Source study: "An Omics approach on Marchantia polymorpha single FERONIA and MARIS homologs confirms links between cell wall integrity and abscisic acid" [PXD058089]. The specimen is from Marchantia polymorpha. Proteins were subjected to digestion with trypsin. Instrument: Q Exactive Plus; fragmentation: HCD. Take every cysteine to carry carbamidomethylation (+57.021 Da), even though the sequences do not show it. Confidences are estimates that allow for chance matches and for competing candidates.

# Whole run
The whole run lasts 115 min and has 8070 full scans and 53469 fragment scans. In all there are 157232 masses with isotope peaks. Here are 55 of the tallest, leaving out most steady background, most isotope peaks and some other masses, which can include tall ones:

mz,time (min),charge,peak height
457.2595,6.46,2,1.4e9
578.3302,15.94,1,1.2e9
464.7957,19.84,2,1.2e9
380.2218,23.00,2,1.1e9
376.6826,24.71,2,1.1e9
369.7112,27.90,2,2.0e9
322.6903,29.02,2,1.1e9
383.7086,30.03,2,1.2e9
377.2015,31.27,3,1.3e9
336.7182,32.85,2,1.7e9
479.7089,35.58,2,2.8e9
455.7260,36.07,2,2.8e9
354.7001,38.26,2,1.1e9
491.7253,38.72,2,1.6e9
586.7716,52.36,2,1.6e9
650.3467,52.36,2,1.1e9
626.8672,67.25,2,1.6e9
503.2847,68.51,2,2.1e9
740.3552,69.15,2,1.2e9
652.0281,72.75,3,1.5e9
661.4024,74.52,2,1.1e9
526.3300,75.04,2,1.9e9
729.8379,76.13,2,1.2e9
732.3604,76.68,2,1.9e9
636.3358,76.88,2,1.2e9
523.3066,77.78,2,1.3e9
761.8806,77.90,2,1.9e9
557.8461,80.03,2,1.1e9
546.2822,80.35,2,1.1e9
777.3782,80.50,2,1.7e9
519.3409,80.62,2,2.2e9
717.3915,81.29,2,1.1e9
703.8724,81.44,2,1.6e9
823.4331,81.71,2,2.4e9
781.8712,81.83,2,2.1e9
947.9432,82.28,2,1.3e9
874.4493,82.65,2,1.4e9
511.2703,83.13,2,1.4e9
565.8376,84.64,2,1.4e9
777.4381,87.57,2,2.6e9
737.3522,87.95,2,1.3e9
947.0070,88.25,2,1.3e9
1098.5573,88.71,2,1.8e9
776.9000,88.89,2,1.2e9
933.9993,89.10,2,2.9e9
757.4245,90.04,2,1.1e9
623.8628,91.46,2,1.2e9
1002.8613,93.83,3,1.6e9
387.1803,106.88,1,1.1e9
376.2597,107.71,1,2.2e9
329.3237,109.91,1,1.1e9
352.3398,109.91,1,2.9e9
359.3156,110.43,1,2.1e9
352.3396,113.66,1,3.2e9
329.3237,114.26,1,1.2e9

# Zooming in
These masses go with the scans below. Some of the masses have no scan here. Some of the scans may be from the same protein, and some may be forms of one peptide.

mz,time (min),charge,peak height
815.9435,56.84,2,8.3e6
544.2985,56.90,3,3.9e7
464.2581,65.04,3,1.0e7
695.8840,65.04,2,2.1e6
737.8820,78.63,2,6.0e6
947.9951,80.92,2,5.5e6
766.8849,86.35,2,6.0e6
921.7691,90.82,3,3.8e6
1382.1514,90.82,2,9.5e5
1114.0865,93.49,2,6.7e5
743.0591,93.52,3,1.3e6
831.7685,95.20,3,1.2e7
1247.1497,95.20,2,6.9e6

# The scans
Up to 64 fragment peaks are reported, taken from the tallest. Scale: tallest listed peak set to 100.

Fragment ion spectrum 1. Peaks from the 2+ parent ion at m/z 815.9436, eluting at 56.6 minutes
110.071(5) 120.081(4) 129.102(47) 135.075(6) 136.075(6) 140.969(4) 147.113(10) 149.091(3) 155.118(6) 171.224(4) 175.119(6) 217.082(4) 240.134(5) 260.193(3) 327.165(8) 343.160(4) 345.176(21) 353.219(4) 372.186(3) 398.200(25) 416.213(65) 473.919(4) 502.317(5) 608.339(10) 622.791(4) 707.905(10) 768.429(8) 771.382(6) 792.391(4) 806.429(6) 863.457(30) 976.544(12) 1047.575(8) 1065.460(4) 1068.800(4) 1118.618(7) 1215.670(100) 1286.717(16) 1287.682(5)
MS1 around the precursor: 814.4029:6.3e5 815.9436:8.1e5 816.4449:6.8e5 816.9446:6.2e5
Best match: TDKAPAALGPYSQAIK, probability 99%
Source protein: Uncharacterized protein (MARPO_0108s0009, A0A2R6WCT2)
Interpreted peaks:
| m/z | ion |
|---|---|
| 1215.67 | y12 |
| 416.21 | b4 |
| 129.10 | y1-H2O |
| 863.46 | y8 |
| 398.20 | b4-H2O |
| 345.18 | b3 |
| 1286.72 | y13 |
| 976.54 | y9 |
| 608.34 | y12^2 |
| 707.91 | y14^2 |
| 147.11 | y1 |
| 1047.58 | y10 |
| 768.43 | b8 |
| 327.17 | b3-H2O |
| 1118.62 | y11 |
| 136.08 | imm. Y |
| 240.13 | int(APA) |
| 353.22 | int(PAAL) |
| 217.08 | b2 |
| 260.19 | y2 |

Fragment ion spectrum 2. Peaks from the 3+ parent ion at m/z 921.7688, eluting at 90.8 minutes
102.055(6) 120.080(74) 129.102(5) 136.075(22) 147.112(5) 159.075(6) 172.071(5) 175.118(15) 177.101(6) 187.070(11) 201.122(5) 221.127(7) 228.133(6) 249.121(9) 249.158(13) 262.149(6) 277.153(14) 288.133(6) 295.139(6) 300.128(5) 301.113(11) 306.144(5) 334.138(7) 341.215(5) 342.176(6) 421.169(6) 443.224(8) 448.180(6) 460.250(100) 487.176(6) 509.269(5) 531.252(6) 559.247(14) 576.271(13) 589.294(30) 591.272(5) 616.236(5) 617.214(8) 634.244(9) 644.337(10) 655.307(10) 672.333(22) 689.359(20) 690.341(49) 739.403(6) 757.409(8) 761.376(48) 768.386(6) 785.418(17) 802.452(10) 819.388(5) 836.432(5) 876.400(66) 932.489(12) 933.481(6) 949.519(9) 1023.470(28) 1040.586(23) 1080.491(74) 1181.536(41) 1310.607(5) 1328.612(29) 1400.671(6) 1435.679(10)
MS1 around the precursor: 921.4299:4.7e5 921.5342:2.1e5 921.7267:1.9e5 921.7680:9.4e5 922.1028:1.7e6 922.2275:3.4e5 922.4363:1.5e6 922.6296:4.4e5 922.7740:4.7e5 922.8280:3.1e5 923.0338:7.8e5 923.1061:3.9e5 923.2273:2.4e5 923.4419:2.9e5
Best match: IYANNLLFGENGEFTGFDATEPTSR, probability 99%
Source protein: phosphoserine phosphatase (AXG93_3217s1560, A0A176VWF6)
Interpreted peaks:
| m/z | ion |
|---|---|
| 460.25 | y4 |
| 1080.49 | y10 |
| 120.08 | imm. F |
| 876.40 | y8 |
| 690.34 | y6 |
| 761.38 | y7 |
| 1181.54 | y11 |
| 589.29 | y5 |
| 1328.61 | y12 |
| 1023.47 | y9 |
| 672.33 | b6-NH3 |
| 136.08 | imm. Y |
| 689.36 | b6 |
| 785.42 | b7-NH3 |
| 175.12 | y1 |
| 277.15 | b2 |
| 559.25 | b5-NH3 |
| 249.16 | a2 |
| 576.27 | b5 |
| 932.49 | b8-NH3 |
| 301.11 | int(GEN) |
| 187.07 | int(GE) |
| 802.45 | b7 |
| 1435.68 | b13 |
| 949.52 | b8 |
| 249.12 | int(FT) |
| 443.22 | y4-NH3 |
| 334.14 | int(FGE) |
| 221.13 | int(FT-CO) |
| 228.13 | int(NL) |
| 342.18 | int(NNL) |
| 102.06 | imm. E |
| 448.18 | int(FGEN) |
| 421.17 | int(TGFD) |
| 262.15 | y2 |
| 288.13 | int(FTG-H2O) |
| 159.08 | int(TG) |
| 341.22 | int(NLL) |
| 306.14 | int(FTG) |
| 1310.61 | y12-H2O |
| 591.27 | y11^2 |
| 300.13 | int(ANN) |
| 172.07 | int(NG) |

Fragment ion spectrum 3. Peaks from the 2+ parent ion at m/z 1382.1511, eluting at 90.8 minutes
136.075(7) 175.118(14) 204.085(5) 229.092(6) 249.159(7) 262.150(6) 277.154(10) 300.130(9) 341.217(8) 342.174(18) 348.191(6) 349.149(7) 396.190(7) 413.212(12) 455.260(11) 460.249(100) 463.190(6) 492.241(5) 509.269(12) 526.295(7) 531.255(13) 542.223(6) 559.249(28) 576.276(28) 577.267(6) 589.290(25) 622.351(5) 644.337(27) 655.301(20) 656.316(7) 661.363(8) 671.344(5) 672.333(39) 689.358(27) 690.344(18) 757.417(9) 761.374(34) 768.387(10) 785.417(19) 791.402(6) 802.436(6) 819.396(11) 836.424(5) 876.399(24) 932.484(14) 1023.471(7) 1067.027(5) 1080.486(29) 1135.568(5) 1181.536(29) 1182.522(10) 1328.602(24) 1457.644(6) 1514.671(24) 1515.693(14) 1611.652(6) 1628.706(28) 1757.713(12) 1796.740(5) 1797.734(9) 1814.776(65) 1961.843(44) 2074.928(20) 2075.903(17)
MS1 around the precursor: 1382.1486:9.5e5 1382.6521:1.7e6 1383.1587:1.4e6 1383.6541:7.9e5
The same neutral mass as scan 2, at another charge and at about the same time. Recurring here: scan 2's y5, y6, y7, y8, y9, y10, y11 and y12.
Best match: IYANNLLFGENGEFTGFDATEPTSR, probability 99%
Source protein: phosphoserine phosphatase (AXG93_3217s1560, A0A176VWF6)
Interpreted peaks:
| m/z | ion |
|---|---|
| 460.25 | y4 |
| 1814.78 | y17 |
| 1961.84 | y18 |
| 672.33 | b6-NH3 |
| 761.37 | y7 |
| 1181.54 | y11 |
| 1080.49 | y10 |
| 1628.71 | y15 |
| 576.28 | b5 |
| 559.25 | b5-NH3 |
| 689.36 | b6 |
| 589.29 | y5 |
| 1328.60 | y12 |
| 876.40 | y8 |
| 1514.67 | y14 |
| 2074.93 | y19 |
| 785.42 | b7-NH3 |
| 690.34 | y6 |
| 342.17 | int(NNL) |
| 175.12 | y1 |
| 932.48 | b8-NH3 |
| 413.21 | int(ANNL) |
| 455.26 | int(NNLL) |
| 277.15 | b2 |
| 300.13 | int(ANN) |
| 1797.73 | y17-NH3 |
| 661.36 | a6 |
| 341.22 | int(NLL) |
| 1023.47 | y9 |
| 249.16 | a2 |
| 349.15 | int(YAN) |
| 136.08 | imm. Y |
| 348.19 | b3 |
| 262.15 | y2 |
| 802.44 | b7 |
| 229.09 | int(NN) |
| 1457.64 | y13 |
| 463.19 | int(YANN) |
| 671.34 | b6-H2O |
| 1135.57 | b10 |

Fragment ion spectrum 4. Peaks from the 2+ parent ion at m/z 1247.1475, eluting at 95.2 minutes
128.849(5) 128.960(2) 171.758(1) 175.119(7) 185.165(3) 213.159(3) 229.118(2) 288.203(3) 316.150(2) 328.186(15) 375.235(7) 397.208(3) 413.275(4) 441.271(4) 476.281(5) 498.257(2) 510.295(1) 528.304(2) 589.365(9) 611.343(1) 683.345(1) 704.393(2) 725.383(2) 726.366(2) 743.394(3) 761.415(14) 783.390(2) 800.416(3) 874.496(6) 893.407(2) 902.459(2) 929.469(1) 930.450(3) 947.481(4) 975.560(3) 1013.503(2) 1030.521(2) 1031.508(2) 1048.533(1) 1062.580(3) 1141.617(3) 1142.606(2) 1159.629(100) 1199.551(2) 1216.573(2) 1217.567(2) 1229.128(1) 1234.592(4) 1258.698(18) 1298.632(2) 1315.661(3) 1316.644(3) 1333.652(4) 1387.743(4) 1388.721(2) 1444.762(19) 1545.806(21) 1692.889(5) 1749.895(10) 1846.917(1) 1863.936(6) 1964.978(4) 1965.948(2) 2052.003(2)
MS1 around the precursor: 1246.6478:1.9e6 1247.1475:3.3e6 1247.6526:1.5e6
Best match: VLDLSTNGFTGEVPSTLGDLTSLR isolated at M+1, probability 99%
Source protein: Uncharacterized protein (AXG93_1864s1120, A0A176WR33)
Interpreted peaks:
| m/z | ion |
|---|---|
| 1159.63 | y11 |
| 1545.81 | y15 |
| 1444.76 | y14 |
| 1258.70 | y12 |
| 328.19 | b3 |
| 761.42 | y7 |
| 1749.90 | y17 |
| 589.37 | y5 |
| 375.24 | y3 |
| 175.12 | y1 |
| 874.50 | y8 |
| 1863.94 | y18 |
| 1692.89 | y16 |
| 476.28 | y4 |
| 1387.74 | y13 |
| 1234.59 | b12 |
| 1964.98 | y19 |
| 947.48 | b9 |
| 441.27 | b4 |
| 413.28 | a4 |
| 1333.65 | b13 |
| 1316.64 | b13-NH3 |
| 1062.58 | y10 |
| 800.42 | b8 |
| 1315.66 | b13-H2O |
| 930.45 | b9-NH3 |
| 213.16 | b2 |
| 288.20 | y2 |
| 185.17 | a2 |
| 743.39 | b7 |
| 1141.62 | y11-H2O |
| 1217.57 | b12-NH3 |
| 1030.52 | b10-H2O |
| 229.12 | int(LD) |
| 783.39 | b8-NH3 |
| 725.38 | b7-H2O |
| 1031.51 | b10-NH3 |
| 704.39 | y6 |
| 2052.00 | y20 |
| 528.30 | b5 |
| 1216.57 | b12-H2O |
| 726.37 | b7-NH3 |
| 316.15 | int(DLS) |
| 1142.61 | y11-NH3 |
| 1048.53 | b10 |
| 611.34 | b6-H2O |
| 510.30 | b5-H2O |
| 929.47 | b9-H2O |
| 1846.92 | y18-NH3 |

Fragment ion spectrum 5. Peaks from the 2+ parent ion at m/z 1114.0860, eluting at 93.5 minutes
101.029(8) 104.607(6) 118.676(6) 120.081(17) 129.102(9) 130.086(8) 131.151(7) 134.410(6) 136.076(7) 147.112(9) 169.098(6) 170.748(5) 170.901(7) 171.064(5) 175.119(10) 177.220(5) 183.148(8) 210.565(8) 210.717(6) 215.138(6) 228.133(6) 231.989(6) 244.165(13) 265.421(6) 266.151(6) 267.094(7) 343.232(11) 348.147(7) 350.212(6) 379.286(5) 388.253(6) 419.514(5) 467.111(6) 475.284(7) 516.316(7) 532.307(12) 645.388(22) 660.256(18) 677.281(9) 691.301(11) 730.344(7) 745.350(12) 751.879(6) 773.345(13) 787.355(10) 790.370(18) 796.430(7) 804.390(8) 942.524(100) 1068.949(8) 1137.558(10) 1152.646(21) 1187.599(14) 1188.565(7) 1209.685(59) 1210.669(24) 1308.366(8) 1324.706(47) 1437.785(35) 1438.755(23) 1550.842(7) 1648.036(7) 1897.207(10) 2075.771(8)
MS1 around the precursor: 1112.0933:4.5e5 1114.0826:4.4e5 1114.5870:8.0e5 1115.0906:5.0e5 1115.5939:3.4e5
Best match: VDFSNNLLDGPIPAELGSLQK, probability 99%
Source protein: Uncharacterized protein (AXG93_1864s1120, A0A176WR33)
Interpreted peaks:
| m/z | ion |
|---|---|
| 942.52 | y9 |
| 1209.69 | y12 |
| 1324.71 | y13 |
| 1437.79 | y14 |
| 645.39 | y6 |
| 1152.65 | y11 |
| 790.37 | b7 |
| 660.26 | b6-NH3 |
| 120.08 | imm. F |
| 773.35 | b7-NH3 |
| 532.31 | y5 |
| 129.10 | y1-H2O |
| 677.28 | b6 |
| 147.11 | y1 |
| 130.09 | y1-NH3 |
| 475.28 | y4 |
| 169.10 | int(PA) |
| 388.25 | y3 |
| 228.13 | int(NL) |

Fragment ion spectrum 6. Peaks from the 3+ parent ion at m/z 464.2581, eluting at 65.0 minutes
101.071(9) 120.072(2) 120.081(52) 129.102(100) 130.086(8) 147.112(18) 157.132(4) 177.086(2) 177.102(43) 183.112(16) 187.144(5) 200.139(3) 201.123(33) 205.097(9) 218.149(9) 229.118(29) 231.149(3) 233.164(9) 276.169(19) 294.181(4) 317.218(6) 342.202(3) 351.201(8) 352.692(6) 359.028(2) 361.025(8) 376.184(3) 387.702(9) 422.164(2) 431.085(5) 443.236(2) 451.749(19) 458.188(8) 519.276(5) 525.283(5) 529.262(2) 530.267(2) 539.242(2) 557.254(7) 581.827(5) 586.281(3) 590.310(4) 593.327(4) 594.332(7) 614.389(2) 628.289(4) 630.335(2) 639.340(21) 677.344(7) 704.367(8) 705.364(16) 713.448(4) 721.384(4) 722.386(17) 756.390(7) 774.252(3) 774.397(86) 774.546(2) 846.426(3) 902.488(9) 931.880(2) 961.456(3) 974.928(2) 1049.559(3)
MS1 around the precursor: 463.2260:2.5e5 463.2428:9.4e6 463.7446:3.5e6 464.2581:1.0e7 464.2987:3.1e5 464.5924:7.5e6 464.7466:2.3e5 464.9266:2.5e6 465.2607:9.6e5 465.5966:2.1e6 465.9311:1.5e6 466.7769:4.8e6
Best match: LDLFKPSASDVAK, probability 99%
Source protein: phosphoserine phosphatase (AXG93_3217s1560, A0A176VWF6)
Interpreted peaks:
| m/z | ion |
|---|---|
| 129.10 | y1-H2O |
| 774.40 | y8 |
| 120.08 | imm. F |
| 201.12 | a2 |
| 229.12 | b2 |
| 639.34 | y12^2 |
| 276.17 | int(FK) |
| 451.75 | y9^2 |
| 147.11 | y1 |
| 902.49 | y9 |
| 218.15 | y2 |
| 387.70 | y8^2 |
| 130.09 | y1-NH3 |
| 458.19 | int(PSASD) |
| 677.34 | y7 |
| 557.25 | int(PSASDV) |
| 756.39 | y8-H2O |
| 317.22 | y3 |
| 581.83 | y11^2 |
| 519.28 | y5 |
| 525.28 | y10^2 |
| 590.31 | y6 |
| 376.18 | int(DLF) |
| 200.14 | y2-H2O |
| 1049.56 | y10 |
| 342.20 | b3 |
| 443.24 | y9-NH3^2 |
| 630.34 | y12-H2O^2 |
| 529.26 | b10-NH3^2 |

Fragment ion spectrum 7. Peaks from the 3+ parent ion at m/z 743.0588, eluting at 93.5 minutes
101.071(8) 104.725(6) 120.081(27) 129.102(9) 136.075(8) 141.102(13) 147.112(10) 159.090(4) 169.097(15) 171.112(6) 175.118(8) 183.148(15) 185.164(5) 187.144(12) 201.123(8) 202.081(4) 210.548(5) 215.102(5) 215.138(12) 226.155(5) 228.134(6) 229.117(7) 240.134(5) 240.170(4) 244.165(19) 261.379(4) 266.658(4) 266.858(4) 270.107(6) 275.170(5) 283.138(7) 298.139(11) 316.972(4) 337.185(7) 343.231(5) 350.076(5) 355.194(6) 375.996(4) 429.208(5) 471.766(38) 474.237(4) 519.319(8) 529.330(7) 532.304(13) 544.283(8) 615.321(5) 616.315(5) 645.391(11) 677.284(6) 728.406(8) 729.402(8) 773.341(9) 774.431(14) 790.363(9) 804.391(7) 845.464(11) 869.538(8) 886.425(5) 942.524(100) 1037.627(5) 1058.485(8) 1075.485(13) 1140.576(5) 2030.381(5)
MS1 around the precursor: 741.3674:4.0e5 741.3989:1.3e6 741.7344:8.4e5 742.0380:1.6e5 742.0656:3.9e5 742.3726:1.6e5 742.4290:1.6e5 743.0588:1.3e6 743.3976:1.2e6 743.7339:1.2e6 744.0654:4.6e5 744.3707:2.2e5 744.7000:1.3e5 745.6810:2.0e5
Same neutral mass as scan 5, in a different charge state and at about the same time. The peaks in common include that scan's b6, b7, y1, y5, y6 and y9.
Best match: VDFSNNLLDGPIPAELGSLQK, probability 99%
Source protein: Uncharacterized protein (AXG93_1864s1120, A0A176WR33)
Interpreted peaks:
| m/z | ion |
|---|---|
| 942.52 | y9 |
| 471.77 | y9^2 |
| 120.08 | imm. F |
| 169.10 | int(PA) |
| 774.43 | y7 |
| 532.30 | y5 |
| 141.10 | int(PA-CO) |
| 1075.49 | b10 |
| 845.46 | y8 |
| 645.39 | y6 |
| 298.14 | int(PAE) |
| 147.11 | y1 |
| 129.10 | y1-H2O |
| 773.34 | b7-NH3 |
| 790.36 | b7 |
| 101.07 | imm. Q |
| 1058.49 | b10-NH3 |
| 201.12 | int(SL) |
| 229.12 | int(LD) |
| 171.11 | int(LG) |
| 677.28 | b6 |
| 228.13 | int(NL) |
| 270.11 | int(DGP) |
| 275.17 | y2 |
| 886.43 | b8-NH3 |
| 215.10 | b2 |
| 429.21 | int(SNNL) |
| 266.66 | y5^2 |
| 202.08 | int(SN) |

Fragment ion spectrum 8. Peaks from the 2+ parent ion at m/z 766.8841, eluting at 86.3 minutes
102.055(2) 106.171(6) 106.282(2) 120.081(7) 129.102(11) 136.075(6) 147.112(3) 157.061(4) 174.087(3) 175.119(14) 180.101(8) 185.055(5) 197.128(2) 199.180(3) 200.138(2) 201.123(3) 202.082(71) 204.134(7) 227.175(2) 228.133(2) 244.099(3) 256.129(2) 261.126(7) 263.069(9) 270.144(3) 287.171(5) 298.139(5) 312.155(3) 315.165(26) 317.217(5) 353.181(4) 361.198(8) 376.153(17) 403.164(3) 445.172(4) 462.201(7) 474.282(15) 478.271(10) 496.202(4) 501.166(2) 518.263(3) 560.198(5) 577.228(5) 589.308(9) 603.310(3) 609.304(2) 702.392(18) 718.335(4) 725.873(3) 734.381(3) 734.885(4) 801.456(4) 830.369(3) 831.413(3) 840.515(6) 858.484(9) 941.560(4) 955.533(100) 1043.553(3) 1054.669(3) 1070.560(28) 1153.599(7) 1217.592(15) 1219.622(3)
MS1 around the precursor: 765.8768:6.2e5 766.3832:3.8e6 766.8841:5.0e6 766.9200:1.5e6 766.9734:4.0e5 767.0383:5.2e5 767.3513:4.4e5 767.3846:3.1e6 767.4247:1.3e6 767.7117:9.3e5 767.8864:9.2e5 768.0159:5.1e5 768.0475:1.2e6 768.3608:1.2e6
Best match: SNIM[Oxidation]DPGVLDLWR isolated at M+1, probability 99%
Source protein: phosphoserine phosphatase (AXG93_3217s1560, A0A176VWF6)
Interpreted peaks:
| m/z | ion |
|---|---|
| 955.53 | y8 |
| 202.08 | b2 |
| 1070.56 | y9 |
| 315.17 | b3 |
| 702.39 | y5 |
| 376.15 | int(IM[Oxidation]D) |
| 1217.59 | y10 |
| 474.28 | y3 |
| 175.12 | y1 |
| 478.27 | y8^2 |
| 589.31 | y4 |
| 858.48 | y7 |
| 263.07 | int(M[Oxidation]D) |
| 361.20 | y2 |
| 1153.60 | y10-CH4SO |
| 261.13 | int(IM[Oxidation]) |
| 462.20 | b4 |
| 287.17 | a3 |
| 185.06 | b2-NH3 |
| 560.20 | b5-NH3 |
| 577.23 | b5 |
| 298.14 | b3-NH3 |
| 801.46 | y6 |
| 734.89 | prec-CH4SO^2 iso1 |
| 445.17 | b4-NH3 |
| 734.38 | prec-CH4SO^2 |
| 830.37 | b8 |
| 174.09 | a2 |
| 609.30 | y10^2 |
| 200.14 | int(NI-CO) |
| 228.13 | int(NI) |

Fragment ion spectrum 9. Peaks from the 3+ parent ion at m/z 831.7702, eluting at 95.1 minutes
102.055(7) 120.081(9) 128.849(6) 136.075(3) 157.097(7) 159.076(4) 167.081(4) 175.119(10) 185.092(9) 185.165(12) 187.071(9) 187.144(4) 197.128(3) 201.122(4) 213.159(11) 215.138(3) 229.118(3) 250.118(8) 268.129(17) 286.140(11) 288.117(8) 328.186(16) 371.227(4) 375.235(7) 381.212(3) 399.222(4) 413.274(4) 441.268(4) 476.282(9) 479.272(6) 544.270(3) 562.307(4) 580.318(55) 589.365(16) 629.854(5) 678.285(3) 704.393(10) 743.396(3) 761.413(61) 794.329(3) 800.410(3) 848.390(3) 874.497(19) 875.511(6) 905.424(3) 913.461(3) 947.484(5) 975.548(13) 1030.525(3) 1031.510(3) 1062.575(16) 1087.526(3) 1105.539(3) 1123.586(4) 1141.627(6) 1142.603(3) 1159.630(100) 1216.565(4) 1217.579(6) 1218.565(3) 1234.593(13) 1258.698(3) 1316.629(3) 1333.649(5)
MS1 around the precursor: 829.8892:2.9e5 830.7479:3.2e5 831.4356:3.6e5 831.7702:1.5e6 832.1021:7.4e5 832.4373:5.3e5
Best match: VLDLSTNGFTGEVPSTLGDLTSLR isolated at M+1, probability 99%
Source protein: Uncharacterized protein (AXG93_1864s1120, A0A176WR33)
Interpreted peaks:
| m/z | ion |
|---|---|
| 1159.63 | y11 |
| 761.41 | y7 |
| 580.32 | y11^2 |
| 874.50 | y8 |
| 268.13 | int(GEV-H2O) |
| 328.19 | b3 |
| 1062.58 | y10 |
| 589.37 | y5 |
| 1234.59 | b12 |
| 975.55 | y9 |
| 185.17 | a2 |
| 213.16 | b2 |
| 286.14 | int(GEV) |
| 704.39 | y6 |
| 175.12 | y1 |
| 185.09 | int(PS) |
| 120.08 | imm. F |
| 476.28 | y4 |
| 187.07 | int(GE) |
| 288.12 | int(TGE) |
| 375.24 | y3 |
| 102.06 | imm. E |
| 157.10 | int(PS-CO) |
| 1141.63 | y11-H2O |
| 479.27 | y9-H2O^2 |
| 947.48 | b9 |
| 629.85 | y12^2 |
| 441.27 | b4 |
| 167.08 | int(PS-H2O) |
| 201.12 | int(LS) |
| 187.14 | int(TL-CO) |
| 413.27 | a4 |
| 399.22 | int(PSTL) |
| 159.08 | int(TG) |
| 381.21 | y7^2 |
| 197.13 | int(VP) |
| 1316.63 | b13-NH3 |
| 215.14 | int(TL) |
| 800.41 | b8 |
| 743.40 | b7 |
| 229.12 | int(LD) |
| 1031.51 | b10-NH3 |
| 1142.60 | y11-NH3 |
| 1258.70 | y12 |
| 1030.53 | b10-H2O |

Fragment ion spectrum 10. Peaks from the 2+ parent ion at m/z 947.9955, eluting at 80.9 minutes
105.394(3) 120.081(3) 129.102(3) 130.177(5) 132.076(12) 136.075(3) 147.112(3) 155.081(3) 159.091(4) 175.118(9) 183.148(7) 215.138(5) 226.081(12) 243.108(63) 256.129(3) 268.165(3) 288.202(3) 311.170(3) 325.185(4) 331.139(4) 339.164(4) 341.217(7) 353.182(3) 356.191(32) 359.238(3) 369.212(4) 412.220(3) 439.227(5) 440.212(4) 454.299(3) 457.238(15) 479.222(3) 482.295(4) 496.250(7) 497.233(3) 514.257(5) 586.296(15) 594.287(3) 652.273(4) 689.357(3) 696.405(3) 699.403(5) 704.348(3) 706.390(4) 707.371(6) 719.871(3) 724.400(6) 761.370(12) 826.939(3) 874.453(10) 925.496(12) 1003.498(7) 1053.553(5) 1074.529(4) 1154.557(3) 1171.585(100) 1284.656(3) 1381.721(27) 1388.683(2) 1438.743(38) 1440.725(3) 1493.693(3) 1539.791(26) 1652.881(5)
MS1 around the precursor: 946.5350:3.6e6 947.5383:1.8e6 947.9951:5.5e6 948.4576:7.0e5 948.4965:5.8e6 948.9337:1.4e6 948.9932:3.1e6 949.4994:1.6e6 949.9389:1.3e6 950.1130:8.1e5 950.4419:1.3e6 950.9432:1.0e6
Best match: NQLTGPIPAELGNCAALR, probability 99%
Source protein: Uncharacterized protein (AXG93_1864s1120, A0A176WR33)
Interpreted peaks:
| m/z | ion |
|---|---|
| 1171.59 | y11 |
| 243.11 | b2 |
| 1438.74 | y14 |
| 356.19 | b3 |
| 1381.72 | y13 |
| 1539.79 | y15 |
| 586.30 | y11^2 |
| 457.24 | b4 |
| 226.08 | b2-NH3 |
| 761.37 | y7 |
| 874.45 | y8 |
| 175.12 | y1 |
| 1003.50 | y9 |
| 496.25 | b5-H2O |
| 724.40 | b7 |
| 707.37 | b7-NH3 |
| 1652.88 | y16 |
| 215.14 | int(LT) |
| 439.23 | b4-H2O |
| 514.26 | b5 |
| 440.21 | b4-NH3 |
| 369.21 | int(LTGP) |
| 706.39 | b7-H2O |
| 339.16 | b3-NH3 |
| 1074.53 | y10 |
| 288.20 | y2 |
| 719.87 | y14^2 |
| 1154.56 | y11-NH3 |
| 155.08 | int(GP) |
| 268.17 | int(GPI) |
| 704.35 | y6 |
| 256.13 | int(TGP) |
| 497.23 | b5-NH3 |
| 359.24 | y3 |
| 826.94 | y16^2 |
| 594.29 | b6-NH3 |
| 696.41 | a7 |

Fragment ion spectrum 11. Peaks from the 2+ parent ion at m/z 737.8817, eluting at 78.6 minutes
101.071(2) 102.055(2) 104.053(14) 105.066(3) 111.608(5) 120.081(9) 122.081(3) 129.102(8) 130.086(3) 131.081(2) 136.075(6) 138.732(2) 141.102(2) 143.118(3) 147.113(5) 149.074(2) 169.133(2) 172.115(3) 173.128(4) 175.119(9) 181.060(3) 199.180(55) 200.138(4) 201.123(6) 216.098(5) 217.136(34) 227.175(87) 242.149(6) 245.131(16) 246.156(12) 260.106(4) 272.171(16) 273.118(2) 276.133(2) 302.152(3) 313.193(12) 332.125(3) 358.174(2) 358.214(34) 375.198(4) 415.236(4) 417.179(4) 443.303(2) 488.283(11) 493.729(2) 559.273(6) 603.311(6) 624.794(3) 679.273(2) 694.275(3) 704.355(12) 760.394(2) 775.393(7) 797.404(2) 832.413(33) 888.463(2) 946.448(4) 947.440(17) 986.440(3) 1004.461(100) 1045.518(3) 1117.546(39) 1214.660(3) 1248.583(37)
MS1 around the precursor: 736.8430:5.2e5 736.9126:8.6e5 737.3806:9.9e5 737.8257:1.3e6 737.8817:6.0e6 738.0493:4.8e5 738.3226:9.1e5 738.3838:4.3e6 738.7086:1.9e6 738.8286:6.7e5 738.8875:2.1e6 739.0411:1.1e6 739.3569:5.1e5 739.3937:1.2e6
Best match: LIMIGDGATDLEAR, probability 99%
Source protein: phosphoserine phosphatase (AXG93_3217s1560, A0A176VWF6)
Interpreted peaks:
| m/z | ion |
|---|---|
| 1004.46 | y10 |
| 227.18 | b2 |
| 199.18 | a2 |
| 1117.55 | y11 |
| 1248.58 | y12 |
| 358.21 | b3 |
| 217.14 | int(IM-CO) |
| 832.41 | y8 |
| 947.44 | y9 |
| 245.13 | int(IM) |
| 104.05 | imm. M |
| 704.36 | y6 |
| 246.16 | y2 |
| 488.28 | y4 |
| 175.12 | y1 |
| 775.39 | y7 |
| 603.31 | y5 |
| 559.27 | y11^2 |
| 375.20 | y3 |
| 417.18 | int(MIGD) |
| 415.24 | int(IMIG) |
| 624.79 | y12^2 |
| 302.15 | int(MIG) |
| 493.73 | y10-H2O^2 |
| 102.06 | imm. E |
| 358.17 | y3-NH3 |

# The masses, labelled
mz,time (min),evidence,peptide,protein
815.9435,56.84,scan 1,TDKAPAALGPYSQAIK,Uncharacterized protein (A0A2R6WCT2)
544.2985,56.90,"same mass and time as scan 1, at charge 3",TDKAPAALGPYSQAIK,Uncharacterized protein (A0A2R6WCT2)
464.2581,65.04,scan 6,LDLFKPSASDVAK,phosphoserine phosphatase (A0A176VWF6)
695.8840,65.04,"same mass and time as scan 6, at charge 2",LDLFKPSASDVAK,phosphoserine phosphatase (A0A176VWF6)
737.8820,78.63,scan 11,LIMIGDGATDLEAR,phosphoserine phosphatase (A0A176VWF6)
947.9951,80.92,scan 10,NQLTGPIPAELGNCAALR,Uncharacterized protein (A0A176WR33)
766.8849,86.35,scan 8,SNIM[Oxidation]DPGVLDLWR isolated at M+1,phosphoserine phosphatase (A0A176VWF6)
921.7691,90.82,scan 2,IYANNLLFGENGEFTGFDATEPTSR,phosphoserine phosphatase (A0A176VWF6)
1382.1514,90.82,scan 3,IYANNLLFGENGEFTGFDATEPTSR,phosphoserine phosphatase (A0A176VWF6)
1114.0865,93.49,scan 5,VDFSNNLLDGPIPAELGSLQK,Uncharacterized protein (A0A176WR33)
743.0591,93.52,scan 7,VDFSNNLLDGPIPAELGSLQK,Uncharacterized protein (A0A176WR33)
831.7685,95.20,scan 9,VLDLSTNGFTGEVPSTLGDLTSLR isolated at M+1,Uncharacterized protein (A0A176WR33)
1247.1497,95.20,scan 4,VLDLSTNGFTGEVPSTLGDLTSLR isolated at M+1,Uncharacterized protein (A0A176WR33)

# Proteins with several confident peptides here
- Scans 2, 3, 6, 8 and 11: 4 peptides of phosphoserine phosphatase (AXG93_3217s1560, A0A176VWF6). These scans cover residues 83-95, 149-161, 213-237 and 257-270 of its 311 residues.
- Scans 4, 5, 7, 9 and 10: 3 peptides of Uncharacterized protein (AXG93_1864s1120, A0A176WR33). These scans cover residues 169-192, 266-286 and 511-528 of its 892 residues.